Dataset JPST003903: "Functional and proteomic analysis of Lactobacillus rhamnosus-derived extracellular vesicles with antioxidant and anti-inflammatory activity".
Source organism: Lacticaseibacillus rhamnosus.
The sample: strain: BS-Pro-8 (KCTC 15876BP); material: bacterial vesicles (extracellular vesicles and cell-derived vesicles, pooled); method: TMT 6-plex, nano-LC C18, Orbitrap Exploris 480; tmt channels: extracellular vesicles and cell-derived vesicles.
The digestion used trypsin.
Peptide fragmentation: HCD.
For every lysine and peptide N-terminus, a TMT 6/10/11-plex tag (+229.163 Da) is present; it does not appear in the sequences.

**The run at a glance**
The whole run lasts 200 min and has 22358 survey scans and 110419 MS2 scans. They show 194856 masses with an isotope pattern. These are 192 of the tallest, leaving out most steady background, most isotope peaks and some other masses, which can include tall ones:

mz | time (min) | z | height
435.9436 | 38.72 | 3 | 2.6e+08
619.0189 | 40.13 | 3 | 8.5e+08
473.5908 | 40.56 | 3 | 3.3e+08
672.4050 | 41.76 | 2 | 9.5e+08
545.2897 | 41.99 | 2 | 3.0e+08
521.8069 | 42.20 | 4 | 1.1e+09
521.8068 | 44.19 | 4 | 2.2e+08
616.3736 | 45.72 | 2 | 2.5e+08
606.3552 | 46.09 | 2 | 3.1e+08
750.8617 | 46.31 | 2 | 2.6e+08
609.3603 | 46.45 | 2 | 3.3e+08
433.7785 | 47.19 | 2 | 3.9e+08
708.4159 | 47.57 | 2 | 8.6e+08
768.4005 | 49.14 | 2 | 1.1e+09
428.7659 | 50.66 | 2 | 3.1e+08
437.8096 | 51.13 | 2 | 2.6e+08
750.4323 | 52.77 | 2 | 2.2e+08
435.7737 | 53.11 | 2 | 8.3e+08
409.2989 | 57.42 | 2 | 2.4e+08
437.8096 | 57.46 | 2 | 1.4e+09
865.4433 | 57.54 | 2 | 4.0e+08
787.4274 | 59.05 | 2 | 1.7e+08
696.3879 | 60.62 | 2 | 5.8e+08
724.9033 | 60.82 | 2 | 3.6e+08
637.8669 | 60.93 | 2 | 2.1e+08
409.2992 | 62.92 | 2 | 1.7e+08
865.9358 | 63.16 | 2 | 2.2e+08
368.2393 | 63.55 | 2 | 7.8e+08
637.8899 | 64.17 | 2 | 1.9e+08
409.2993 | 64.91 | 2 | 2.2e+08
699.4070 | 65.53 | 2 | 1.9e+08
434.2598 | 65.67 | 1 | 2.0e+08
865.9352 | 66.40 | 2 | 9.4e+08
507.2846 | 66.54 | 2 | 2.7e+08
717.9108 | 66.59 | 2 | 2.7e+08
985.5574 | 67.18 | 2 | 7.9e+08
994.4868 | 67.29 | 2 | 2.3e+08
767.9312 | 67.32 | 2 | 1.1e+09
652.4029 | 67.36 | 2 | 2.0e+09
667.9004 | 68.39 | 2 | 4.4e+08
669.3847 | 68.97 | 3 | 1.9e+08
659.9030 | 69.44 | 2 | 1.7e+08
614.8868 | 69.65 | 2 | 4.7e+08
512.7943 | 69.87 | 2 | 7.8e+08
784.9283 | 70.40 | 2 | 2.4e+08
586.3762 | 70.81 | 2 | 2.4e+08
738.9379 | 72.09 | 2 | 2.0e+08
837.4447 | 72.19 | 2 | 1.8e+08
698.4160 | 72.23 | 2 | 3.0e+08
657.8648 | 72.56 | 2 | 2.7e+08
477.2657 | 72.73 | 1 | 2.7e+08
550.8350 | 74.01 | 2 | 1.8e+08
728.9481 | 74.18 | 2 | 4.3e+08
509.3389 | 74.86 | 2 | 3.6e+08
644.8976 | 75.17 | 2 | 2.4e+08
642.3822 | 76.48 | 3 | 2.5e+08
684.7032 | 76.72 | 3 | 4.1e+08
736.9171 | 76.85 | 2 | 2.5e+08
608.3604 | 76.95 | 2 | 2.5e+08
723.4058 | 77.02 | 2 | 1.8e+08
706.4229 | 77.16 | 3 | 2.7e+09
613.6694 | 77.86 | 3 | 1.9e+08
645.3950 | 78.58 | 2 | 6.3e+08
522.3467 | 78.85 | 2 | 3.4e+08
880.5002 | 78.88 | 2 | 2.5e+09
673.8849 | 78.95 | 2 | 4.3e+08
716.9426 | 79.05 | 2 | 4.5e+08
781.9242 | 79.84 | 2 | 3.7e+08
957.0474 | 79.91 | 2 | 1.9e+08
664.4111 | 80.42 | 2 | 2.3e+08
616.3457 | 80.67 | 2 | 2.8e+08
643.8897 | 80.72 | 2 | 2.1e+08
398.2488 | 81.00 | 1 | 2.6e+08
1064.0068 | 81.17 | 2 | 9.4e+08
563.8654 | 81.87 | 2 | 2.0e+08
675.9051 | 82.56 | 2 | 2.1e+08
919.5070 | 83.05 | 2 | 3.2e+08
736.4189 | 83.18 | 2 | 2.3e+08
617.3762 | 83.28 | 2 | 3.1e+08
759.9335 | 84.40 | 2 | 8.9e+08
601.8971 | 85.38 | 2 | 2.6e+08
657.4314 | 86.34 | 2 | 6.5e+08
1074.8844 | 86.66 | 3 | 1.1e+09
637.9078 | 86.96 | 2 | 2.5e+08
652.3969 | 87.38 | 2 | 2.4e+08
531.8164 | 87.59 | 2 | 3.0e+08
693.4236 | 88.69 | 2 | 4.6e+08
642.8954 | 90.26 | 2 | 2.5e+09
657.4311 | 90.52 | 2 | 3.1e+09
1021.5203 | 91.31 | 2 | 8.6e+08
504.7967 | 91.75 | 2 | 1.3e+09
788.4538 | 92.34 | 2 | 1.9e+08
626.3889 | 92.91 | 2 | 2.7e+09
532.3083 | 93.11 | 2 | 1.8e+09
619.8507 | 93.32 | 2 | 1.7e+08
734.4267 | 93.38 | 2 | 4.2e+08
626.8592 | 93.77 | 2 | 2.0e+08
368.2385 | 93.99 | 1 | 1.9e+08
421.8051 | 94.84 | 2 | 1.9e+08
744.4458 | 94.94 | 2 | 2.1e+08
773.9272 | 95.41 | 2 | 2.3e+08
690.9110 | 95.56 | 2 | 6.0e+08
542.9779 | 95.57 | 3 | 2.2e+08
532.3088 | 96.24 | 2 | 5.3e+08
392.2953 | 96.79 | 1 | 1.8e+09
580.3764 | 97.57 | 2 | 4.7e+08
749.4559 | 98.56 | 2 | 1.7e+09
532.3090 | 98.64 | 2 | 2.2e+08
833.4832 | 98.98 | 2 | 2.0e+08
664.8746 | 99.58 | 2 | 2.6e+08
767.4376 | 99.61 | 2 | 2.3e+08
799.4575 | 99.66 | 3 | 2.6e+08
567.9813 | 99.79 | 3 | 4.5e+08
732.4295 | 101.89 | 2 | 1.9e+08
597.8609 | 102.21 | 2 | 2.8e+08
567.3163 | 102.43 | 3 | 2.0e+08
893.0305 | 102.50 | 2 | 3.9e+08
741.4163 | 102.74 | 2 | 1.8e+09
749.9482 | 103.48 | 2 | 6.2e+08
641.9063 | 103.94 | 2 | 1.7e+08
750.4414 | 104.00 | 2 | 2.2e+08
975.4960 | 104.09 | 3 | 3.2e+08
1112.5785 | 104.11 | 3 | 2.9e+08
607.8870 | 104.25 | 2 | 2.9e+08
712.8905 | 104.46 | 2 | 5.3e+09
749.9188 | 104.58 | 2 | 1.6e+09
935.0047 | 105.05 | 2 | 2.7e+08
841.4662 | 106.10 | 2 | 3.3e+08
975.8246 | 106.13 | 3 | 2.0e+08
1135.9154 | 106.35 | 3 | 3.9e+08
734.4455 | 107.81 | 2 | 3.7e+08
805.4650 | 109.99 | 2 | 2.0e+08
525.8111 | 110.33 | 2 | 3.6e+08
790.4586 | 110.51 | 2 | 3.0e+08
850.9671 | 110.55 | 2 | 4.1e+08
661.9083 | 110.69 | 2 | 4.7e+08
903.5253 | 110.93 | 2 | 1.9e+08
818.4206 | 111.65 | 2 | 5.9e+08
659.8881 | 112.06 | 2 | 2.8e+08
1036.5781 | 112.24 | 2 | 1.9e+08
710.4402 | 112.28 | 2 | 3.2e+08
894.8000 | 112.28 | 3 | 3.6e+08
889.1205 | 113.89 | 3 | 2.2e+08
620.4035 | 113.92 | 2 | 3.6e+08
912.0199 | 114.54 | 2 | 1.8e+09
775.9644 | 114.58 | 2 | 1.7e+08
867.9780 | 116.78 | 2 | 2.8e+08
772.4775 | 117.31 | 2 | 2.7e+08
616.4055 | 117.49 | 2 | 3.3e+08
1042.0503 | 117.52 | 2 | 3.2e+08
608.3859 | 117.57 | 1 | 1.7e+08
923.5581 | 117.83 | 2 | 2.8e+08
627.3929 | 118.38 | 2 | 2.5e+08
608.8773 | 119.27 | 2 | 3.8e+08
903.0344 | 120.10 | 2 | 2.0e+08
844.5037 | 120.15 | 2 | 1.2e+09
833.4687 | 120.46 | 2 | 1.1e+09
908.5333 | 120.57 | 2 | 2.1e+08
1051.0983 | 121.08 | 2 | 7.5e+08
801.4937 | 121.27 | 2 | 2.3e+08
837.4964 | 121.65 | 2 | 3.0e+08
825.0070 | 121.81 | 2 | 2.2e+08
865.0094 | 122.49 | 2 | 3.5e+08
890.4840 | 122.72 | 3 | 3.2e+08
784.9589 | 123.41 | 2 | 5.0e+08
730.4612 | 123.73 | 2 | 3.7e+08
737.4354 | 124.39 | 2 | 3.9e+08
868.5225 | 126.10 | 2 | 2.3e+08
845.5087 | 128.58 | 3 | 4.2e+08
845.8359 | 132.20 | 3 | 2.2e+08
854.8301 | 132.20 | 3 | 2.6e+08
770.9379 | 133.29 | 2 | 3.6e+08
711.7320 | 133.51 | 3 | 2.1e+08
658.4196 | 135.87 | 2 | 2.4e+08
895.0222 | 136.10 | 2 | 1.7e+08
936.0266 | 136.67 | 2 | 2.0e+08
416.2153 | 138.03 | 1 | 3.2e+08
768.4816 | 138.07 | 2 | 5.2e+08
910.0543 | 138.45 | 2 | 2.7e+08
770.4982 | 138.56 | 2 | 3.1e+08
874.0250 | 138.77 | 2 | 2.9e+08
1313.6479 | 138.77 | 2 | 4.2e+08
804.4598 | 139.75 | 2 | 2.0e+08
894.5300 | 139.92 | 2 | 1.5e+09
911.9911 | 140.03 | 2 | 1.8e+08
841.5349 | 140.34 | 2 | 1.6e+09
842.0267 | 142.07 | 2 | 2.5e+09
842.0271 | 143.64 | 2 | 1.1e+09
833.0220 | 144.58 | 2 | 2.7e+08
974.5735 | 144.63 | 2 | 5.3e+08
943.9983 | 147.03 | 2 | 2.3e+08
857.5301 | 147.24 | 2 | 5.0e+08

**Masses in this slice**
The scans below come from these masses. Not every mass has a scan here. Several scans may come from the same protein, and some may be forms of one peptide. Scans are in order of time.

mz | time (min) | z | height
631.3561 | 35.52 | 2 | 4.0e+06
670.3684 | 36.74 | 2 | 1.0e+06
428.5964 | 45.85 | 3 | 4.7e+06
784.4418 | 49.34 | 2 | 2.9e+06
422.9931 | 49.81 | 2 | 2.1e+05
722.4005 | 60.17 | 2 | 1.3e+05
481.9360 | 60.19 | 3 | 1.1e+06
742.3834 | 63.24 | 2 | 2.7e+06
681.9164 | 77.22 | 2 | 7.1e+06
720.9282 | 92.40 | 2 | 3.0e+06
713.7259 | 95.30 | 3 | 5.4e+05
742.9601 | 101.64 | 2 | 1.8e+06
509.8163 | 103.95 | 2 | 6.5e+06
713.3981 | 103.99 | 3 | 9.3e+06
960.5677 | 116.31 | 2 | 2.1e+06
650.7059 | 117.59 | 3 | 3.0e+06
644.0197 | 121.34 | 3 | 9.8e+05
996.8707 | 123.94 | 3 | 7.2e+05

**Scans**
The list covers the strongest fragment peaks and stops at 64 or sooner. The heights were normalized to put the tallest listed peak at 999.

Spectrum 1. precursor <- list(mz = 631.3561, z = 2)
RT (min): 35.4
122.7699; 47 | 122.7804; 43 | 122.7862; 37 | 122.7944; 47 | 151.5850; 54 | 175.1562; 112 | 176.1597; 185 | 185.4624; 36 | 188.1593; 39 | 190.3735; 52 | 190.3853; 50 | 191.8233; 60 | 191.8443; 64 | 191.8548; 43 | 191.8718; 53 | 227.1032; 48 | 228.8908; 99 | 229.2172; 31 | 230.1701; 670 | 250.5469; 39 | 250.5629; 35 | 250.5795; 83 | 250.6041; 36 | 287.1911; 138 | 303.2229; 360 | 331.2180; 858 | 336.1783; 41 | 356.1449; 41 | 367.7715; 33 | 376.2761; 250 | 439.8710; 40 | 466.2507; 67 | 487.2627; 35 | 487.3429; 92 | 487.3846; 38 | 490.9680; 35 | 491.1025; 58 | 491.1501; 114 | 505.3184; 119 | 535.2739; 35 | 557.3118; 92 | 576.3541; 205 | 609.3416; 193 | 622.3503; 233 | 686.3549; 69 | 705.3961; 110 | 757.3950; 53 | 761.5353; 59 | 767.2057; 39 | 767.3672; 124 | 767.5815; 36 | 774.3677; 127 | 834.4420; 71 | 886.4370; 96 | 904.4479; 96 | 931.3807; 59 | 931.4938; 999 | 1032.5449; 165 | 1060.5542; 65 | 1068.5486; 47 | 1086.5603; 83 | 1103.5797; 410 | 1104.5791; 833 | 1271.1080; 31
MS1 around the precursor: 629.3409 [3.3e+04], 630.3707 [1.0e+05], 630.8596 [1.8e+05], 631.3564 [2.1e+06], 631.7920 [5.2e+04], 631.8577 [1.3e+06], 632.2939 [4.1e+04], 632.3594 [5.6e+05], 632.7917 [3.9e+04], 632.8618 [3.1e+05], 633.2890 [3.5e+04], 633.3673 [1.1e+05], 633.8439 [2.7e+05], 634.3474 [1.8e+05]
Ranking:
1) TPEEAEK	99%
Identified fragments: 227.1032 PE internal | 230.1701 whole tag | 303.2229 a1 | 331.2180 b1 | 356.1449 PEE internal | 376.2761 y1 | 466.2507 y6++ | 505.3184 y2 | 557.3118 b3 | 576.3541 y3 | 622.3503 parent-H2O++ | 686.3549 b4 | 705.3961 y4 | 757.3950 b5 | 834.4420 y5 | 886.4370 b6 | 931.4938 y6

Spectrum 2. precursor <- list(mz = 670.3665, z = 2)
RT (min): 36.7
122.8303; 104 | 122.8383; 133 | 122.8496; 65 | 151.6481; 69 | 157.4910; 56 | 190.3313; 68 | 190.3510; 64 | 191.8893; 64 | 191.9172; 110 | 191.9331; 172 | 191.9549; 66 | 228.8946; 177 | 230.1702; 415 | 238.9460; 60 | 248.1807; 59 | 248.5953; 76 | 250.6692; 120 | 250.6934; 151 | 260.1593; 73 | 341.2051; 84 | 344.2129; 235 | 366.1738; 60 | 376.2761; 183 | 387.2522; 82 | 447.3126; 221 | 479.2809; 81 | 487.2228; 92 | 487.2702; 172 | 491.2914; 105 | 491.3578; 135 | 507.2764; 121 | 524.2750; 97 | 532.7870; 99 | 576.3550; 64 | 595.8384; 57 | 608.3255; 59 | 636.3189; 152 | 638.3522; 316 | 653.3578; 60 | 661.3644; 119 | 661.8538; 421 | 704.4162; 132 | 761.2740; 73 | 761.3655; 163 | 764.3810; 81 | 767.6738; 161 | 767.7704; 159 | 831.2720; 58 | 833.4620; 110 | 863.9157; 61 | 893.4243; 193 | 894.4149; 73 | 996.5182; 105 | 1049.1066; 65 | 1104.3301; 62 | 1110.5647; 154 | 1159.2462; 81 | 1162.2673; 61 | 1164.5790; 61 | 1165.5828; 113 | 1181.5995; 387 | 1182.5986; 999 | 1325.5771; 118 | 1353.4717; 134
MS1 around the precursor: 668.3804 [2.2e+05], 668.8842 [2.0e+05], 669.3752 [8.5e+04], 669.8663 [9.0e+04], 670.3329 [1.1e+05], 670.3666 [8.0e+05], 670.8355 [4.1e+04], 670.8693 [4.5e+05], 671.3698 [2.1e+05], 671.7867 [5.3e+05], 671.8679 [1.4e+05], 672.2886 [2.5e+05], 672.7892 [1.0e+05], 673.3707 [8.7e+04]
Ranking:
1) NYEQEAK	99%
Identified fragments: 230.1702 whole tag | 344.2129 b1 | 376.2761 y1 | 447.3126 y2 | 479.2809 a2 | 507.2764 b2 | 576.3550 y3 | 608.3255 a3 | 636.3189 b3 | 661.3644 parent-H2O++ | 661.8538 parent-NH3++ | 704.4162 y4 | 764.3810 b4 | 833.4620 y5 | 893.4243 b5 | 996.5182 y6

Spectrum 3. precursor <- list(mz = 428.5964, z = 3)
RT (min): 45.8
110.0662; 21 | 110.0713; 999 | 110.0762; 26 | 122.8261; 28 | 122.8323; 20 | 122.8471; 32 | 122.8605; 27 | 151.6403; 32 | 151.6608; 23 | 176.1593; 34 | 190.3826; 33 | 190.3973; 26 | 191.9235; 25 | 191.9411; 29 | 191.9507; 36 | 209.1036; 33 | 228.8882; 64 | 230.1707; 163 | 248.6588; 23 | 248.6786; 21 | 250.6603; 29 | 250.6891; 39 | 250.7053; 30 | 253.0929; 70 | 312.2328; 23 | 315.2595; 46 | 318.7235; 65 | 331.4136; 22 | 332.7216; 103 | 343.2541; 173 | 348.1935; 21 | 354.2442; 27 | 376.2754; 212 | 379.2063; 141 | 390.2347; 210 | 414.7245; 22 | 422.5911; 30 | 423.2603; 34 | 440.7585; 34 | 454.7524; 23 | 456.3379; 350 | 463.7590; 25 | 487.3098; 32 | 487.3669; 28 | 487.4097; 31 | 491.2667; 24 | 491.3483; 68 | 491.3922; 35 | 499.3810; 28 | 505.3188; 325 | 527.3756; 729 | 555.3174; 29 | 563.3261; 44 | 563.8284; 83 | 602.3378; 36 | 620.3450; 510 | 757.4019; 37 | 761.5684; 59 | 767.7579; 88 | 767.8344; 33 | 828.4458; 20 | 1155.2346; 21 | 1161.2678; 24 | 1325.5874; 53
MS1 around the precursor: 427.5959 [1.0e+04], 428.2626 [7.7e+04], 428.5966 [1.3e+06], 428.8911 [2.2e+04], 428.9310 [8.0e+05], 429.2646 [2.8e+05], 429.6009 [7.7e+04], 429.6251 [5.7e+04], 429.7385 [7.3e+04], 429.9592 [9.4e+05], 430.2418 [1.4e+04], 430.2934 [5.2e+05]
Ranking:
1) ILAHDEK	99%
Identified fragments: 110.0713 immonium H | 209.1036 AH internal | 230.1707 whole tag | 253.0929 HD internal | 315.2595 a1 | 332.7216 b4++ | 343.2541 b1 | 376.2754 y1 | 379.2063 y4++ | 390.2347 b5++ | 414.7245 y5++ | 422.5911 parent-H2O+++ | 454.7524 b6++ | 456.3379 b2 | 487.3098 y2-H2O | 499.3810 a3 | 505.3188 y2 | 527.3756 b3 | 602.3378 y3-H2O | 620.3450 y3 | 757.4019 y4 | 828.4458 y5

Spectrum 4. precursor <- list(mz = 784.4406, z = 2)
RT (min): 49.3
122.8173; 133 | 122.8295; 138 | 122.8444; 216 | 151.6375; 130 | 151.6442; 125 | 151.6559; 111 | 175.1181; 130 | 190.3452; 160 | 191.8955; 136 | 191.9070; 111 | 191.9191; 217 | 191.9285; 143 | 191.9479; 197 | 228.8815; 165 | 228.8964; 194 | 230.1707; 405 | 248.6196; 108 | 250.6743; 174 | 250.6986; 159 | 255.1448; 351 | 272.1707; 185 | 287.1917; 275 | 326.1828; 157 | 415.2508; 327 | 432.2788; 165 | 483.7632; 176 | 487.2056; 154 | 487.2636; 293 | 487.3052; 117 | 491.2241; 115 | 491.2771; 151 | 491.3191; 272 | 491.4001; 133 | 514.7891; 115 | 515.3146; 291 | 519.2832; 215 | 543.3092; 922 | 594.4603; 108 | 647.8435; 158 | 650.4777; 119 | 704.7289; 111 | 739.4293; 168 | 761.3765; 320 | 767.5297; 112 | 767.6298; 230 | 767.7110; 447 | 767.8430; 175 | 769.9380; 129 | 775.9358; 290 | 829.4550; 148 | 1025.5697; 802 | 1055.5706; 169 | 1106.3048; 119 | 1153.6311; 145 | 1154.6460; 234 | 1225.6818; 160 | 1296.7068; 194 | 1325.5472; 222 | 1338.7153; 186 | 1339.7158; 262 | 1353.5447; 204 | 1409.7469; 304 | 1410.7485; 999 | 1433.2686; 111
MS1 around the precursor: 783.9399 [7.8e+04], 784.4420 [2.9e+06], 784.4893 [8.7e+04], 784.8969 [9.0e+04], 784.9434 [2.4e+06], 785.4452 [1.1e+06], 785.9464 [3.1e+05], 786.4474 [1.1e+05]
Ranking:
1) GQQPVSASAVAAPR	99%
Identified fragments: 175.1181 y1 | 230.1707 whole tag | 255.1448 y2-NH3 | 272.1707 y2 | 287.1917 b1 | 326.1828 y3-NH3 | 415.2508 b2 | 515.3146 a3 | 543.3092 b3 | 739.4293 b5 | 775.9358 parent-NH3++ | 829.4550 y9 | 1025.5697 y11 | 1055.5706 b9 | 1153.6311 y12 | 1154.6460 b10 | 1225.6818 b11 | 1296.7068 b12

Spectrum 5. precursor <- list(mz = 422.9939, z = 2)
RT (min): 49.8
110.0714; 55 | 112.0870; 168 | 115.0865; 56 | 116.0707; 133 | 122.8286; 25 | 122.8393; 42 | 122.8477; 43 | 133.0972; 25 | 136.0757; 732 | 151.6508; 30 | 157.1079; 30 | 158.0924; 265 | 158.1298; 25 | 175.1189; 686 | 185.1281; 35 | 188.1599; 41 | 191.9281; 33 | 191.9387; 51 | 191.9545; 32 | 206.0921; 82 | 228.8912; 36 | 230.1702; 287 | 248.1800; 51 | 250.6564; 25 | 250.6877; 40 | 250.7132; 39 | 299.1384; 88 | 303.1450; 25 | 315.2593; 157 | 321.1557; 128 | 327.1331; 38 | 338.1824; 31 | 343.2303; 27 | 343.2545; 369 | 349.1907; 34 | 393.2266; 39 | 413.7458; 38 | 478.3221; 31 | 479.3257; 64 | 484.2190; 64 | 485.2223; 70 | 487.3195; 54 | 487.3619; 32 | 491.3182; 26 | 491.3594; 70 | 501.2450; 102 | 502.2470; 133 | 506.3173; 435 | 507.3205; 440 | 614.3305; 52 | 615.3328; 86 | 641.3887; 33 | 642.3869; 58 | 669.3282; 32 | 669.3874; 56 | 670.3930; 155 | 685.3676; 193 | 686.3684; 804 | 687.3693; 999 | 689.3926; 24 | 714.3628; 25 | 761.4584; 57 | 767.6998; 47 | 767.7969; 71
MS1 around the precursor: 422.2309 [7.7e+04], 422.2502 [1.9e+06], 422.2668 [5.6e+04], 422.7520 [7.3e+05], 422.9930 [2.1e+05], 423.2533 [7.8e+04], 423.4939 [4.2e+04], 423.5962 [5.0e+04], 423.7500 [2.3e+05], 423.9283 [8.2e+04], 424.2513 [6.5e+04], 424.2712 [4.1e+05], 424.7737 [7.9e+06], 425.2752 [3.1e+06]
Ranking: unassigned

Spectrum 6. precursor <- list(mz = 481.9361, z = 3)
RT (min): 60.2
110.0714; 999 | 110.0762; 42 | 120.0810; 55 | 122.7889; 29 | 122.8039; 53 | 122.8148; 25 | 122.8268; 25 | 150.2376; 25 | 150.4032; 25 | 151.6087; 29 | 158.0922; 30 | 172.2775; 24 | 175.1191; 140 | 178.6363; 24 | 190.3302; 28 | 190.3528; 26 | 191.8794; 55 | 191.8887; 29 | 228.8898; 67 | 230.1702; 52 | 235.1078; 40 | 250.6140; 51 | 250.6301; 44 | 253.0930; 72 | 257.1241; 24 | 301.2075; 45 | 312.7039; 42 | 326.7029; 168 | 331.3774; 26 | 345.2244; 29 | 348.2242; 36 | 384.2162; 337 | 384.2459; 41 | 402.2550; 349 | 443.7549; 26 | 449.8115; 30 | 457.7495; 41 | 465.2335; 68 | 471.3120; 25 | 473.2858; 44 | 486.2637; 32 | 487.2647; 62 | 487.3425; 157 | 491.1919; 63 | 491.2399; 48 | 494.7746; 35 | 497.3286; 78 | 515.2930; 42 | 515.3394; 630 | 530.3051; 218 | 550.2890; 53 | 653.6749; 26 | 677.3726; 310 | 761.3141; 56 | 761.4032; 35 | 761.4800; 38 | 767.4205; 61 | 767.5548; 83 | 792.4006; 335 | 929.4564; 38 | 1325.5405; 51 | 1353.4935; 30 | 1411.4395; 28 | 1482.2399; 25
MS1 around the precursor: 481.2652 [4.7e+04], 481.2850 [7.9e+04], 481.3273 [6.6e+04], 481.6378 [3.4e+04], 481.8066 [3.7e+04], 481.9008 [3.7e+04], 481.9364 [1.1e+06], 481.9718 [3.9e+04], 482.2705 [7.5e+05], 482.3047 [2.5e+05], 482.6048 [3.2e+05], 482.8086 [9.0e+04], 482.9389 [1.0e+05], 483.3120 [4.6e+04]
Ranking:
1) ATIHDFGQAVR	99%
Identified fragments: 110.0714 immonium H | 120.0810 immonium F | 158.0922 y1-NH3 | 175.1191 y1 | 230.1702 whole tag | 253.0930 HD internal | 257.1241 GQA internal | 301.2075 b1 | 326.7029 b4++ | 345.2244 y3 | 384.2162 b5++ | 384.2459 b2-H2O | 402.2550 b2 | 457.7495 b6++ | 465.2335 y8++ | 473.2858 y4 | 486.2637 b7++ | 487.3425 a3 | 497.3286 b3-H2O | 515.3394 b3 | 530.3051 y5 | 550.2890 b8++ | 677.3726 y6 | 767.4205 b5 | 792.4006 y7 | 929.4564 y8

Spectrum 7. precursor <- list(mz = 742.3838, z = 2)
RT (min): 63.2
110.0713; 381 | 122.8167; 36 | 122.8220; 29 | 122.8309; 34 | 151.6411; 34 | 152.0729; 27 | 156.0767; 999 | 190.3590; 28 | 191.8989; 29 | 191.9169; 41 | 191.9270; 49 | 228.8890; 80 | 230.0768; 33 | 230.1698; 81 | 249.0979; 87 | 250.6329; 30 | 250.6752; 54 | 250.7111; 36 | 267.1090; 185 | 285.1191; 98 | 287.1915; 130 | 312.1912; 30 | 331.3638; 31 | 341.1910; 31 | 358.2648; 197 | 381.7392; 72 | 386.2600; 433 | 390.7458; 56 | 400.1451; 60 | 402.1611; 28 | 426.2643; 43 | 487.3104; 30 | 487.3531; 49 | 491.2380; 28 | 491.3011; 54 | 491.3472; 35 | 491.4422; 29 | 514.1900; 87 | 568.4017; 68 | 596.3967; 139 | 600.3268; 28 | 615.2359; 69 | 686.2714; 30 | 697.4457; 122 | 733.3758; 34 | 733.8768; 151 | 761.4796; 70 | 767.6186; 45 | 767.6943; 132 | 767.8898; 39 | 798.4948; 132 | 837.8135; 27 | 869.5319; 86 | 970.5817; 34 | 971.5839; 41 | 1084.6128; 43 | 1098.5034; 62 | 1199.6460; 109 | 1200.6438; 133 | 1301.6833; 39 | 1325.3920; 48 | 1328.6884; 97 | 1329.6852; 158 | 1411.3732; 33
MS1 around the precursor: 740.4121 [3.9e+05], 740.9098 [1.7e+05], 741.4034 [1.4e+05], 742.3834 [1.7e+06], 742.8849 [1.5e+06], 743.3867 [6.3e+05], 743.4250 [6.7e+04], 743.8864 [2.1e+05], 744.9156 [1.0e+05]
Ranking:
1) GVPLTTATNDEH	99%
Identified fragments: 110.0713 immonium H | 156.0767 y1 | 230.0768 ND internal | 230.1698 whole tag | 267.1090 y2-H2O | 285.1191 y2 | 287.1915 b1 | 312.1912 PLT internal | 358.2648 a2 | 386.2600 b2 | 400.1451 y3 | 402.1611 ATND internal | 514.1900 y4 | 568.4017 a4 | 596.3967 b4 | 615.2359 y5 | 686.2714 y6 | 697.4457 b5 | 733.3758 parent-H2O++ | 733.8768 parent-NH3++ | 798.4948 b6 | 869.5319 b7 | 970.5817 b8 | 971.5839 b8 isotope | 1084.6128 b9 | 1098.5034 y10 | 1199.6460 b10 | 1200.6438 b10 isotope | 1328.6884 b11 | 1329.6852 b11 isotope

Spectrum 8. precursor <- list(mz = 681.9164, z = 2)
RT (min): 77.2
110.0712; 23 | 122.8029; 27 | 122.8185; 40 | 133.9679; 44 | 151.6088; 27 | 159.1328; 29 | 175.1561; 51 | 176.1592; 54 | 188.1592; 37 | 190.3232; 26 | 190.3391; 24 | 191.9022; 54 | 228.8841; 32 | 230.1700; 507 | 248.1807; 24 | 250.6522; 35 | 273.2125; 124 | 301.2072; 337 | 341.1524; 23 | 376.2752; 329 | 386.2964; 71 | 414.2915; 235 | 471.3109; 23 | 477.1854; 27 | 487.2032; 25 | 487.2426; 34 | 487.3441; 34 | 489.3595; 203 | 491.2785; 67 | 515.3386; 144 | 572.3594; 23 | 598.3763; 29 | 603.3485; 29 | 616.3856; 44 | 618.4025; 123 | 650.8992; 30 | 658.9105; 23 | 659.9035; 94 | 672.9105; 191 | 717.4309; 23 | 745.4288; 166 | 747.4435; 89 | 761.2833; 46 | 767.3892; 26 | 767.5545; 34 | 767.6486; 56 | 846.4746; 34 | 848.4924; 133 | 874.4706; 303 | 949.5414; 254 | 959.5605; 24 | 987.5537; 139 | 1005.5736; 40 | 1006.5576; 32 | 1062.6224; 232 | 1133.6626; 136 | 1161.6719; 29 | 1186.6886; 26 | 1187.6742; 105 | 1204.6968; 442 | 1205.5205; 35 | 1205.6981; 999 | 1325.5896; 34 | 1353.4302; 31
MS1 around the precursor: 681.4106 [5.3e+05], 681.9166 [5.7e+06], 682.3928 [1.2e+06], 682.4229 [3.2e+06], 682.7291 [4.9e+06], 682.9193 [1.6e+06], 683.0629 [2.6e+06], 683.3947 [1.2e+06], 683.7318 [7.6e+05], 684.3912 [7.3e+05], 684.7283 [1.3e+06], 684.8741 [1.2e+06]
Ranking:
1) ALTTEEIK	99%
Identified fragments: 230.1700 whole tag | 273.2125 a1 | 301.2072 b1 | 376.2752 y1 | 386.2964 a2 | 414.2915 b2 | 487.3441 a3 | 489.3595 y2 | 515.3386 b3 | 598.3763 b4-H2O | 616.3856 b4 | 618.4025 y3 | 672.9105 parent-H2O++ | 717.4309 a5 | 745.4288 b5 | 747.4435 y4 | 846.4746 a6 | 848.4924 y5 | 874.4706 b6 | 949.5414 y6 | 959.5605 a7 | 987.5537 b7 | 1062.6224 y7

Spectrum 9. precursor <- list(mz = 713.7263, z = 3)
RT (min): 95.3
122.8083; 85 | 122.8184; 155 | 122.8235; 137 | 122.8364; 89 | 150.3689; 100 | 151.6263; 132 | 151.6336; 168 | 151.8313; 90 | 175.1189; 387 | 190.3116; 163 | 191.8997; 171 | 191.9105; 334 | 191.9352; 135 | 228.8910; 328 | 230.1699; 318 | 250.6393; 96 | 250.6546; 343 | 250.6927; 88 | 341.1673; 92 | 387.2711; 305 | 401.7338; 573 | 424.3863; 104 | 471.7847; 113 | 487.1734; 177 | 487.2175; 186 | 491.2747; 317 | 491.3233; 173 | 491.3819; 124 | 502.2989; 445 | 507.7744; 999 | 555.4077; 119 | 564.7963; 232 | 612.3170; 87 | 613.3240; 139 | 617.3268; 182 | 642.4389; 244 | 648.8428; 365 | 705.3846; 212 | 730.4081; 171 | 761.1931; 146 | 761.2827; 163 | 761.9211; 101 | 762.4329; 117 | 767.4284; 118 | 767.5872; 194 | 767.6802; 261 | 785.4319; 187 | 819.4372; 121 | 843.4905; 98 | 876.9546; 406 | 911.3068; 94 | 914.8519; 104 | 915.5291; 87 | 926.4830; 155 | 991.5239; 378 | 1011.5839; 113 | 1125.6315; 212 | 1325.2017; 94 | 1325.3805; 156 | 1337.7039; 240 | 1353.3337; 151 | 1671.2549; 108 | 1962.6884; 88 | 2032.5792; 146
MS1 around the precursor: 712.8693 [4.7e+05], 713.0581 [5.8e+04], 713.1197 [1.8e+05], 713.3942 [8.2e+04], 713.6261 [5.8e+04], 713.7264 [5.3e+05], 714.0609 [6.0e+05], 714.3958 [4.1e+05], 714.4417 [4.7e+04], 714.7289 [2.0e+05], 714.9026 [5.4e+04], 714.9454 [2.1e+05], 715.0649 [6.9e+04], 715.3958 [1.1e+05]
Ranking:
1) TSLRDPDNPAIIN(deam)DVIR	99%
Identified fragments: 175.1189 y1 | 230.1699 whole tag | 387.2711 y3 | 401.7338 b5++ | 502.2989 y4 | 507.7744 b7++ | 564.7963 b8++ | 612.3170 y11-NH3++ | 613.3240 b9++ | 617.3268 y5 | 648.8428 b10++ | 705.3846 b11++ | 730.4081 y6 | 761.9211 b12++ | 785.4319 b5-NH3 | 819.4372 b13++ | 843.4905 y7 | 876.9546 b14++ | 926.4830 b15++ | 1011.5839 y9 | 1125.6315 y10 | 1337.7039 y12

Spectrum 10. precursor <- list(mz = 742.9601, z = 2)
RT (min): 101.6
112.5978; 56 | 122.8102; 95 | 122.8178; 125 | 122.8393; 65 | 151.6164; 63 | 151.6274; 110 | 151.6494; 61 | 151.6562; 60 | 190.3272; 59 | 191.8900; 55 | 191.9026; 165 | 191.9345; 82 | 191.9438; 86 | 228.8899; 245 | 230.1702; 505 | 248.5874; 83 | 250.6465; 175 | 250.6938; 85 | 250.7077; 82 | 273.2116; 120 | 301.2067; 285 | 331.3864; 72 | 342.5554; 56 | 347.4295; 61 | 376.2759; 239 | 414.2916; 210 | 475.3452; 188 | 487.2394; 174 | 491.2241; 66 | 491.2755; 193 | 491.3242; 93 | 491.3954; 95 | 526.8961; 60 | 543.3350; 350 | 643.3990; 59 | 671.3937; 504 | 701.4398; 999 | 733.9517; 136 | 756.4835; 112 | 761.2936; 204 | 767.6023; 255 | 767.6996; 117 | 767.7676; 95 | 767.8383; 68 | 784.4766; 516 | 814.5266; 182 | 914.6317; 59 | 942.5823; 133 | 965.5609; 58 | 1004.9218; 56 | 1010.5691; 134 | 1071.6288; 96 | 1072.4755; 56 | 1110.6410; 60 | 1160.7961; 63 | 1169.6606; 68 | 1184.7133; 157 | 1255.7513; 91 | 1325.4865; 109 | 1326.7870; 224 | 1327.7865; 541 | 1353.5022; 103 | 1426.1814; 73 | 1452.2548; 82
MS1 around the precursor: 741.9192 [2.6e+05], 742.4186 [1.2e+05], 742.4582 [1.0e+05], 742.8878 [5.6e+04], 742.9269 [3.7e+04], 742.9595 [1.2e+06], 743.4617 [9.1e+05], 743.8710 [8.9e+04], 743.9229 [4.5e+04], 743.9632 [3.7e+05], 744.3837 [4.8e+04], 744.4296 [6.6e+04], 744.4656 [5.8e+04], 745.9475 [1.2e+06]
Ranking:
1) ALEQLPEVK	99%
Identified fragments: 230.1702 whole tag | 273.2116 a1 | 301.2067 b1 | 376.2759 y1 | 414.2916 b2 | 475.3452 y2 | 543.3350 b3 | 643.3990 a4 | 671.3937 b4 | 701.4398 y4 | 733.9517 parent-H2O++ | 756.4835 a5 | 784.4766 b5 | 814.5266 y5 | 942.5823 y6 | 1010.5691 b7 | 1071.6288 y7 | 1184.7133 y8

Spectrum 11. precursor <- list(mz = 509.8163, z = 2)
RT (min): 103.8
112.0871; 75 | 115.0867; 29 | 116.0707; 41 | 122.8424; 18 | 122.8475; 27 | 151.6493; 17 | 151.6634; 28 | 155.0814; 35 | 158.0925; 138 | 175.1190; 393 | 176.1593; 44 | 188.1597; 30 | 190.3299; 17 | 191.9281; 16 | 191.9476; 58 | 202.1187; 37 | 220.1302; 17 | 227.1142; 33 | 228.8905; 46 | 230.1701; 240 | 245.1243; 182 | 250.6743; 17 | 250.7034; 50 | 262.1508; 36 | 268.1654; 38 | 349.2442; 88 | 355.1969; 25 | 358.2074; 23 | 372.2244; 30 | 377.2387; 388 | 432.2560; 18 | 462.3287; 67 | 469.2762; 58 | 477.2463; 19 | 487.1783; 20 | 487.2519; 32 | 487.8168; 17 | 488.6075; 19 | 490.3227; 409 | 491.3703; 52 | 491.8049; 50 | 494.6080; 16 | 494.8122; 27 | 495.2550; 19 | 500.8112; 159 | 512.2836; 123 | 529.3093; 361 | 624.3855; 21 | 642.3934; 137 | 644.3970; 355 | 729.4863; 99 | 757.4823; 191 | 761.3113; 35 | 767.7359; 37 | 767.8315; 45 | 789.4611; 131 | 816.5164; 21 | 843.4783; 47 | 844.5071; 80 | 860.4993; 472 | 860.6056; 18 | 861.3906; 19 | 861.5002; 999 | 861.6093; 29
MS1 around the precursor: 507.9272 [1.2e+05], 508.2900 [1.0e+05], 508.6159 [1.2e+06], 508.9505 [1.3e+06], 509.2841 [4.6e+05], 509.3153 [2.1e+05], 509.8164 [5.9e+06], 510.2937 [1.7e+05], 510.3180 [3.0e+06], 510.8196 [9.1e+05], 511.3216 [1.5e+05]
Ranking:
1) FIPGLSR	99%
Identified fragments: 112.0871 immonium R-NH3 | 155.0814 PG internal | 158.0925 y1-NH3 | 175.1190 y1 | 230.1701 whole tag | 245.1243 y2-NH3 | 262.1508 y2 | 268.1654 IPG internal | 349.2442 a1 | 355.1969 PGLS internal | 358.2074 y3-NH3 | 377.2387 b1 | 432.2560 y4 | 462.3287 a2 | 490.3227 b2 | 500.8112 parent-H2O++ | 512.2836 y5-NH3 | 529.3093 y5 | 624.3855 y6-H2O | 642.3934 y6 | 644.3970 b4 | 729.4863 a5 | 757.4823 b5 | 816.5164 a6 | 844.5071 b6

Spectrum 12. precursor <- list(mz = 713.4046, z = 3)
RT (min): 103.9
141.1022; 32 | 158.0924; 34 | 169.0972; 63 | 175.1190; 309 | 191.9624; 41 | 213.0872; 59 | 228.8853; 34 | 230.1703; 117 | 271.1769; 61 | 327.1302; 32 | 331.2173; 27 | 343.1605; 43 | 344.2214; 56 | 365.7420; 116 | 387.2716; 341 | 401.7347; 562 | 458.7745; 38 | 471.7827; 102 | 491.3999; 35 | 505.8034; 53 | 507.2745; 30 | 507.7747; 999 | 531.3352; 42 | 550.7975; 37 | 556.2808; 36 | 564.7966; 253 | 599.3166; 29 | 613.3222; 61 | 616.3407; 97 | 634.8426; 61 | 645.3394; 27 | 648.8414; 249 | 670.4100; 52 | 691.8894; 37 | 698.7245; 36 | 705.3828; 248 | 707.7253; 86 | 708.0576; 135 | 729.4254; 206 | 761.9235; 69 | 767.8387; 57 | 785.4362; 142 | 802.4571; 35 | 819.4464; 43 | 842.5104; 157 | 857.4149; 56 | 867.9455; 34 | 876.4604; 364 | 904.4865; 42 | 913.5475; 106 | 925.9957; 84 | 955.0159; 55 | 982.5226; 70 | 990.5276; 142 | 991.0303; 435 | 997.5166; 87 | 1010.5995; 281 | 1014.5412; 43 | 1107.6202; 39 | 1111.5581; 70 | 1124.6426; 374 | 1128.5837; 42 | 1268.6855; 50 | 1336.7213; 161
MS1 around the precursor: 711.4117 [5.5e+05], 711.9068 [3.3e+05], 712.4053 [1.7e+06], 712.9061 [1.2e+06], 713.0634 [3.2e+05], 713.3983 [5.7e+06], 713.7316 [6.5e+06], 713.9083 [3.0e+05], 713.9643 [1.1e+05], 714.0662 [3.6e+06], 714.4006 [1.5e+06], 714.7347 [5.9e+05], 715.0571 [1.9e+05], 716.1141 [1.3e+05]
Relative to scan 9, this peptide measures about 0.97 Da lighter. Shared peaks include that scan's b7++, b8++, b9++, b10++, b11++, b12++, y1 and y3. Shifted by that mass, divided by the ion's charge: that scan's b14++ to 876.4604, b15++ to 925.9957, y7 to 842.5104, y9 to 1010.5995, y10 to 1124.6426.
Ranking:
1) TSLRDPDNPAIINDVIR	90%
Identified fragments: 141.1022 PA-CO internal | 158.0924 y1-NH3 | 169.0972 PA internal | 175.1190 y1 | 213.0872 DP internal | 230.1703 whole tag | 271.1769 y2-NH3 | 327.1302 PDN internal | 331.2173 b1 | 343.1605 IND internal | 344.2214 b4++ | 387.2716 y3 | 401.7347 b5++ | 505.8034 y9++ | 507.7747 b7++ | 531.3352 b3 | 556.2808 b8-NH3++ | 564.7966 b8++ | 599.3166 y5-NH3 | 613.3222 b9++ | 616.3407 y5 | 648.8414 b10++ | 670.4100 b4-NH3 | 705.3828 b11++ | 707.7253 parent-NH3+++ | 708.0576 parent-NH3+++ isotope | 729.4254 y6 | 761.9235 b12++ | 785.4362 b5-NH3 | 802.4571 b5 | 842.5104 y7 | 867.9455 b14-NH3++ | 876.4604 b14++ | 904.4865 y16++ | 913.5475 y8 | 925.9957 b15++ | 997.5166 b7-NH3 | 1010.5995 y9 | 1014.5412 b7 | 1107.6202 y10-NH3 | 1111.5581 b8-NH3 | 1124.6426 y10 | 1128.5837 b8 | 1336.7213 y12

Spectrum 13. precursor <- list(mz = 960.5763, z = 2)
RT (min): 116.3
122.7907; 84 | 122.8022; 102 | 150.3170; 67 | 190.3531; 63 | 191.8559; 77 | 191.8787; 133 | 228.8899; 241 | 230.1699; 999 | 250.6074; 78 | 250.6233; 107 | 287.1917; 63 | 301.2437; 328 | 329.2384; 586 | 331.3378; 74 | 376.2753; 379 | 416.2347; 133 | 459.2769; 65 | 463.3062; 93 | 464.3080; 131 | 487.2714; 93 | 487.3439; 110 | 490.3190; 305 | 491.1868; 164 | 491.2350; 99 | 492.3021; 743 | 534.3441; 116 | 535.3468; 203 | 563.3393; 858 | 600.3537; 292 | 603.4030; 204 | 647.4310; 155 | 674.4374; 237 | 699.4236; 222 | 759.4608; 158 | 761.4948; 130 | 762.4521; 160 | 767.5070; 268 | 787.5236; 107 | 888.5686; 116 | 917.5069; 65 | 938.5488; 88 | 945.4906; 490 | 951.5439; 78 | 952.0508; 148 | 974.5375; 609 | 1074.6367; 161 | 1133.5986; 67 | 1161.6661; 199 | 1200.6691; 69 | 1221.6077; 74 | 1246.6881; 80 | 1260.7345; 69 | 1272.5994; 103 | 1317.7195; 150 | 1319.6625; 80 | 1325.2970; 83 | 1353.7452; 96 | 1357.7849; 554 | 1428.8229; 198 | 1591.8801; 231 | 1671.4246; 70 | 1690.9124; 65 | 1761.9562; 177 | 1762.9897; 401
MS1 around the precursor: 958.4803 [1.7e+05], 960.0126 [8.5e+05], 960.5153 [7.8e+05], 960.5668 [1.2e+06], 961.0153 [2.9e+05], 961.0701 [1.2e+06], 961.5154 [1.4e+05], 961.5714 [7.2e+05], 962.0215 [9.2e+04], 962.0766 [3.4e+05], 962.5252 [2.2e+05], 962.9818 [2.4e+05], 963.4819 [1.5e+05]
Ranking:
1) VYAPVSGETLALNK	90%
Identified fragments: 230.1699 whole tag | 301.2437 a1 | 329.2384 b1 | 376.2753 y1 | 464.3080 a2 | 490.3190 y2 | 492.3021 b2 | 535.3468 a3 | 563.3393 b3 | 603.4030 y3 | 674.4374 y4 | 759.4608 b5 | 787.5236 y5 | 888.5686 y6 | 952.0508 parent-NH3++ | 1074.6367 y8 | 1133.5986 b9 | 1161.6661 y9 | 1246.6881 b10 | 1260.7345 y10 | 1317.7195 b11 | 1357.7849 y11 | 1428.8229 y12 | 1591.8801 y13
Looks chimeric with: GEAIVMDPDDLASK/2 at m/z 960.02, with 416.2347 b2 | 463.3062 y2 | 487.2714 b3 | 534.3441 y3 | 600.3537 b4 | 647.4310 y4 | 699.4236 b5 | 762.4521 y5 | 945.4906 b7 | 974.5375 y7 | 1272.5994 b10 | 1319.6625 y10

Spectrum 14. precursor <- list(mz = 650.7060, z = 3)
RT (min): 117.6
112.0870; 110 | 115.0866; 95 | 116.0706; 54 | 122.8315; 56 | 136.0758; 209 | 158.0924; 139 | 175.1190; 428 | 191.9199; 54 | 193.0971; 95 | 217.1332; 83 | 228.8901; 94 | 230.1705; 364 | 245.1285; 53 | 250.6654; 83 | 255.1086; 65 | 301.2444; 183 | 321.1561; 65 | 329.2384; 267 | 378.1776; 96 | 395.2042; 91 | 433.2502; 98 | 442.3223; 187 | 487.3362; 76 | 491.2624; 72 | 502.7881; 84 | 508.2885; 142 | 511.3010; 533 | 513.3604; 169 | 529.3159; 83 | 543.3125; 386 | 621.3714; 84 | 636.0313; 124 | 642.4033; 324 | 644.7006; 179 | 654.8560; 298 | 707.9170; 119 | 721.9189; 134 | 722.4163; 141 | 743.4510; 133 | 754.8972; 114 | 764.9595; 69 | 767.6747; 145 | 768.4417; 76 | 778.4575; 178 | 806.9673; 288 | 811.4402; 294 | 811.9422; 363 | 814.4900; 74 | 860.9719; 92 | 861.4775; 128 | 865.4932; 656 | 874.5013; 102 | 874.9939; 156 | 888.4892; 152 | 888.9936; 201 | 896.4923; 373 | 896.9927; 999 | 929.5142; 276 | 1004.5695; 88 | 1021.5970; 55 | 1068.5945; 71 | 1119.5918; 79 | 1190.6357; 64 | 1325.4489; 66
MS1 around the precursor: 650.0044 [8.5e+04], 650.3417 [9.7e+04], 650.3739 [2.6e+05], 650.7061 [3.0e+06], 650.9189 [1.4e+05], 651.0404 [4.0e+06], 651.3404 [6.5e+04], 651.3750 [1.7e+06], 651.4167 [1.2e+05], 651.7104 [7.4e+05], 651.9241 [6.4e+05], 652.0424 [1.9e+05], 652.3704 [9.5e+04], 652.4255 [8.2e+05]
Ranking:
1) VIAETADRPFLLGYR	99%
Identified fragments: 112.0870 immonium R-NH3 | 136.0758 immonium Y | 158.0924 y1-NH3 | 175.1190 y1 | 217.1332 PF-CO internal | 230.1705 whole tag | 245.1285 PF internal | 301.2444 a1 | 321.1561 y2-NH3 | 329.2384 b1 | 378.1776 y3-NH3 | 395.2042 y3 | 433.2502 y7++ | 442.3223 b2 | 491.2624 y4-NH3 | 502.7881 y8-NH3++ | 508.2885 y4 | 511.3010 y8++ | 513.3604 b3 | 543.3125 b8++ | 621.3714 y5 | 642.4033 b4 | 644.7006 parent-H2O+++ | 654.8560 y11++ | 721.9189 b11++ | 722.4163 b11++ isotope | 743.4510 b5 | 754.8972 y13++ | 768.4417 y6 | 778.4575 b12++ | 806.9673 b13++ | 811.4402 y14++ | 811.9422 y14++ isotope | 814.4900 b6 | 865.4932 y7 | 929.5142 b7 | 1004.5695 y8-NH3 | 1021.5970 y8 | 1068.5945 b8-NH3 | 1119.5918 y9-NH3 | 1190.6357 y10-NH3

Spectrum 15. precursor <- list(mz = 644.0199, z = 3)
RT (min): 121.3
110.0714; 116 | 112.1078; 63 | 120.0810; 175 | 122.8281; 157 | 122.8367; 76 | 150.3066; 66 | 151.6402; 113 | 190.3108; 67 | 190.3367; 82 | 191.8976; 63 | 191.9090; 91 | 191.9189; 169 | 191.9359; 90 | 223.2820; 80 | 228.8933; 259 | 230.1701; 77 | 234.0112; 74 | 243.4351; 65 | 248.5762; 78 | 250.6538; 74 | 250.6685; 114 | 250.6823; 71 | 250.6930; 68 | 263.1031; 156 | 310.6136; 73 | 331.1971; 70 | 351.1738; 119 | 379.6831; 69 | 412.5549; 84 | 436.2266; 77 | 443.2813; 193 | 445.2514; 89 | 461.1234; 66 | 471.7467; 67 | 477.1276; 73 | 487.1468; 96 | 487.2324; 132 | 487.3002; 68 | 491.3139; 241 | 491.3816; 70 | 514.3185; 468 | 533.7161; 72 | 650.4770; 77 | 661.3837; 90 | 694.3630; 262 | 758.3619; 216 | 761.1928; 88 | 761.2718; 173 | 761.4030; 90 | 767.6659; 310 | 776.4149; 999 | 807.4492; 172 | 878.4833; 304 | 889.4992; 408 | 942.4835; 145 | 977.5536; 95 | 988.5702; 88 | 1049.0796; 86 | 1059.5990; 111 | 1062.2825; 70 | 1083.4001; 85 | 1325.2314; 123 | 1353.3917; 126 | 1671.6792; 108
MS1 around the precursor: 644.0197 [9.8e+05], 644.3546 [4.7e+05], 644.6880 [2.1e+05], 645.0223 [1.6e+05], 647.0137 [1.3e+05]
Ranking:
1) AAAAFDLVAIGHEM(ox)IR	99%
Identified fragments: 110.0714 immonium H | 120.0810 immonium F | 230.1701 whole tag | 263.1031 FD internal | 351.1738 y5++ | 379.6831 y6++ | 436.2266 y7++ | 443.2813 b3 | 471.7467 y8++ | 514.3185 b4 | 661.3837 b5 | 694.3630 y6-CH4SO | 758.3619 y6 | 776.4149 b6 | 807.4492 y7-CH4SO | 878.4833 y8-CH4SO | 889.4992 b7 | 942.4835 y8 | 977.5536 y9-CH4SO | 988.5702 b8 | 1059.5990 b9

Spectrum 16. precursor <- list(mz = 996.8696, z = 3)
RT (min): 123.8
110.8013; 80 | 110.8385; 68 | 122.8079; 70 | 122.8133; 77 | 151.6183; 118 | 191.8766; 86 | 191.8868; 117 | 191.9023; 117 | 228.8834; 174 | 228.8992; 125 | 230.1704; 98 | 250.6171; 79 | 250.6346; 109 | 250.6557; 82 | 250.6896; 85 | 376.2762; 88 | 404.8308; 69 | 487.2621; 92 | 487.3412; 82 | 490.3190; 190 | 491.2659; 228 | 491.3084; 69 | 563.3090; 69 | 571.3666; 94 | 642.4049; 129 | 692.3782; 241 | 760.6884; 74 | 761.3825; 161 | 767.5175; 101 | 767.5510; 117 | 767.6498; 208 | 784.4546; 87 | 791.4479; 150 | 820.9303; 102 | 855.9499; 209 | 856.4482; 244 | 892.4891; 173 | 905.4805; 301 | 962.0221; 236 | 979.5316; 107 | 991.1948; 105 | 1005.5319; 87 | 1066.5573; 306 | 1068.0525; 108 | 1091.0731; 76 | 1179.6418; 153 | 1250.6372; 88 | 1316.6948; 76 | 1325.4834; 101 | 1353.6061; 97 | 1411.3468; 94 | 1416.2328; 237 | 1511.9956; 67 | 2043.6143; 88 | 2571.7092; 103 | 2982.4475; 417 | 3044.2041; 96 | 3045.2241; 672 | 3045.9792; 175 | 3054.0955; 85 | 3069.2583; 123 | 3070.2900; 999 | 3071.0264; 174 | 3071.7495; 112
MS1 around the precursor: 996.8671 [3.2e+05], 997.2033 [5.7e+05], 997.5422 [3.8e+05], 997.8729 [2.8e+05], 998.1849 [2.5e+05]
Ranking:
1) EVLAPDRDVETANAVISSTVSDNK	99%
Identified fragments: 230.1704 whole tag | 376.2762 y1 | 490.3190 y2 | 563.3090 b8++ | 571.3666 b3 | 642.4049 b4 | 692.3782 y4 | 791.4479 y5 | 855.9499 b14++ | 856.4482 b14++ isotope | 892.4891 y6 | 905.4805 b15++ | 962.0221 b16++ | 979.5316 y7 | 991.1948 parent-NH3+++ | 1005.5319 b17++ | 1066.5573 y8 | 1068.0525 y18++ | 1091.0731 b19-NH3++ | 1179.6418 y9

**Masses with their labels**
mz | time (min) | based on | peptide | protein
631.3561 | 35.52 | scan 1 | TPEEAEK | NADH-dependent flavin oxidoreductase (A0A508Z0P1)
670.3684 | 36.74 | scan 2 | NYEQEAK | PTS beta-glucoside transporter subunit IIBCA (A0AAP8LVV5)
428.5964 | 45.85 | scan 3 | ILAHDEK | NADH-dependent flavin oxidoreductase (A0A508Z0P1)
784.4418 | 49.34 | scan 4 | GQQPVSASAVAAPR | NADH-dependent flavin oxidoreductase (A0A508Z0P1)
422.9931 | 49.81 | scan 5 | no label | -
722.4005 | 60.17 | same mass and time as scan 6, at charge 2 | ATIHDFGQAVR | NADH-dependent flavin oxidoreductase (A0A508Z0P1)
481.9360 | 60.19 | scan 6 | ATIHDFGQAVR | NADH-dependent flavin oxidoreductase (A0A508Z0P1)
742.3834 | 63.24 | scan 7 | GVPLTTATNDEH | NADH-dependent flavin oxidoreductase (A0A508Z0P1)
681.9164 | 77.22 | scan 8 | ALTTEEIK | NADH-dependent flavin oxidoreductase (A0A508Z0P1)
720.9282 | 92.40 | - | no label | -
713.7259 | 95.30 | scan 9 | TSLRDPDNPAIIN(deam)DVIR | NADH-dependent flavin oxidoreductase (A0A508Z0P1)
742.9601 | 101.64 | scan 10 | ALEQLPEVK | PTS beta-glucoside transporter subunit IIBCA (A0AAP8LVV5)
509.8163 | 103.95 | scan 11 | FIPGLSR | NADH-dependent flavin oxidoreductase (A0A508Z0P1)
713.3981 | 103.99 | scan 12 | TSLRDPDNPAIINDVIR | NADH-dependent flavin oxidoreductase (A0A508Z0P1)
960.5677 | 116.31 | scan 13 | VYAPVSGETLALNK | PTS beta-glucoside transporter subunit IIBCA (A0AAP8LVV5)
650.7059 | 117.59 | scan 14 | VIAETADRPFLLGYR | NADH-dependent flavin oxidoreductase (A0A508Z0P1)
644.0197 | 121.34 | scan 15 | AAAAFDLVAIGHEM(ox)IR | NADH-dependent flavin oxidoreductase (A0A508Z0P1)
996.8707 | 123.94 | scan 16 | EVLAPDRDVETANAVISSTVSDNK | PTS beta-glucoside transporter subunit IIBCA (A0AAP8LVV5)

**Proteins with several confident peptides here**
- Scans 1, 3, 4, 6, 7, 8, 9, 11, 12, 14 and 15: 10 peptides of NADH-dependent flavin oxidoreductase (E6L36_02705, A0A508Z0P1). These scans cover residues 82-88, 118-131, 139-157, 213-227, 268-284, 301-323, 331-337 and 370-381 of its 381 residues.
- Scans 2, 10, 13 and 16: 4 peptides of PTS beta-glucoside transporter subunit IIBCA (CYJ91_08335, A0AAP8LVV5). These scans cover residues 4-10, 45-53 and 468-505 of its 654 residues.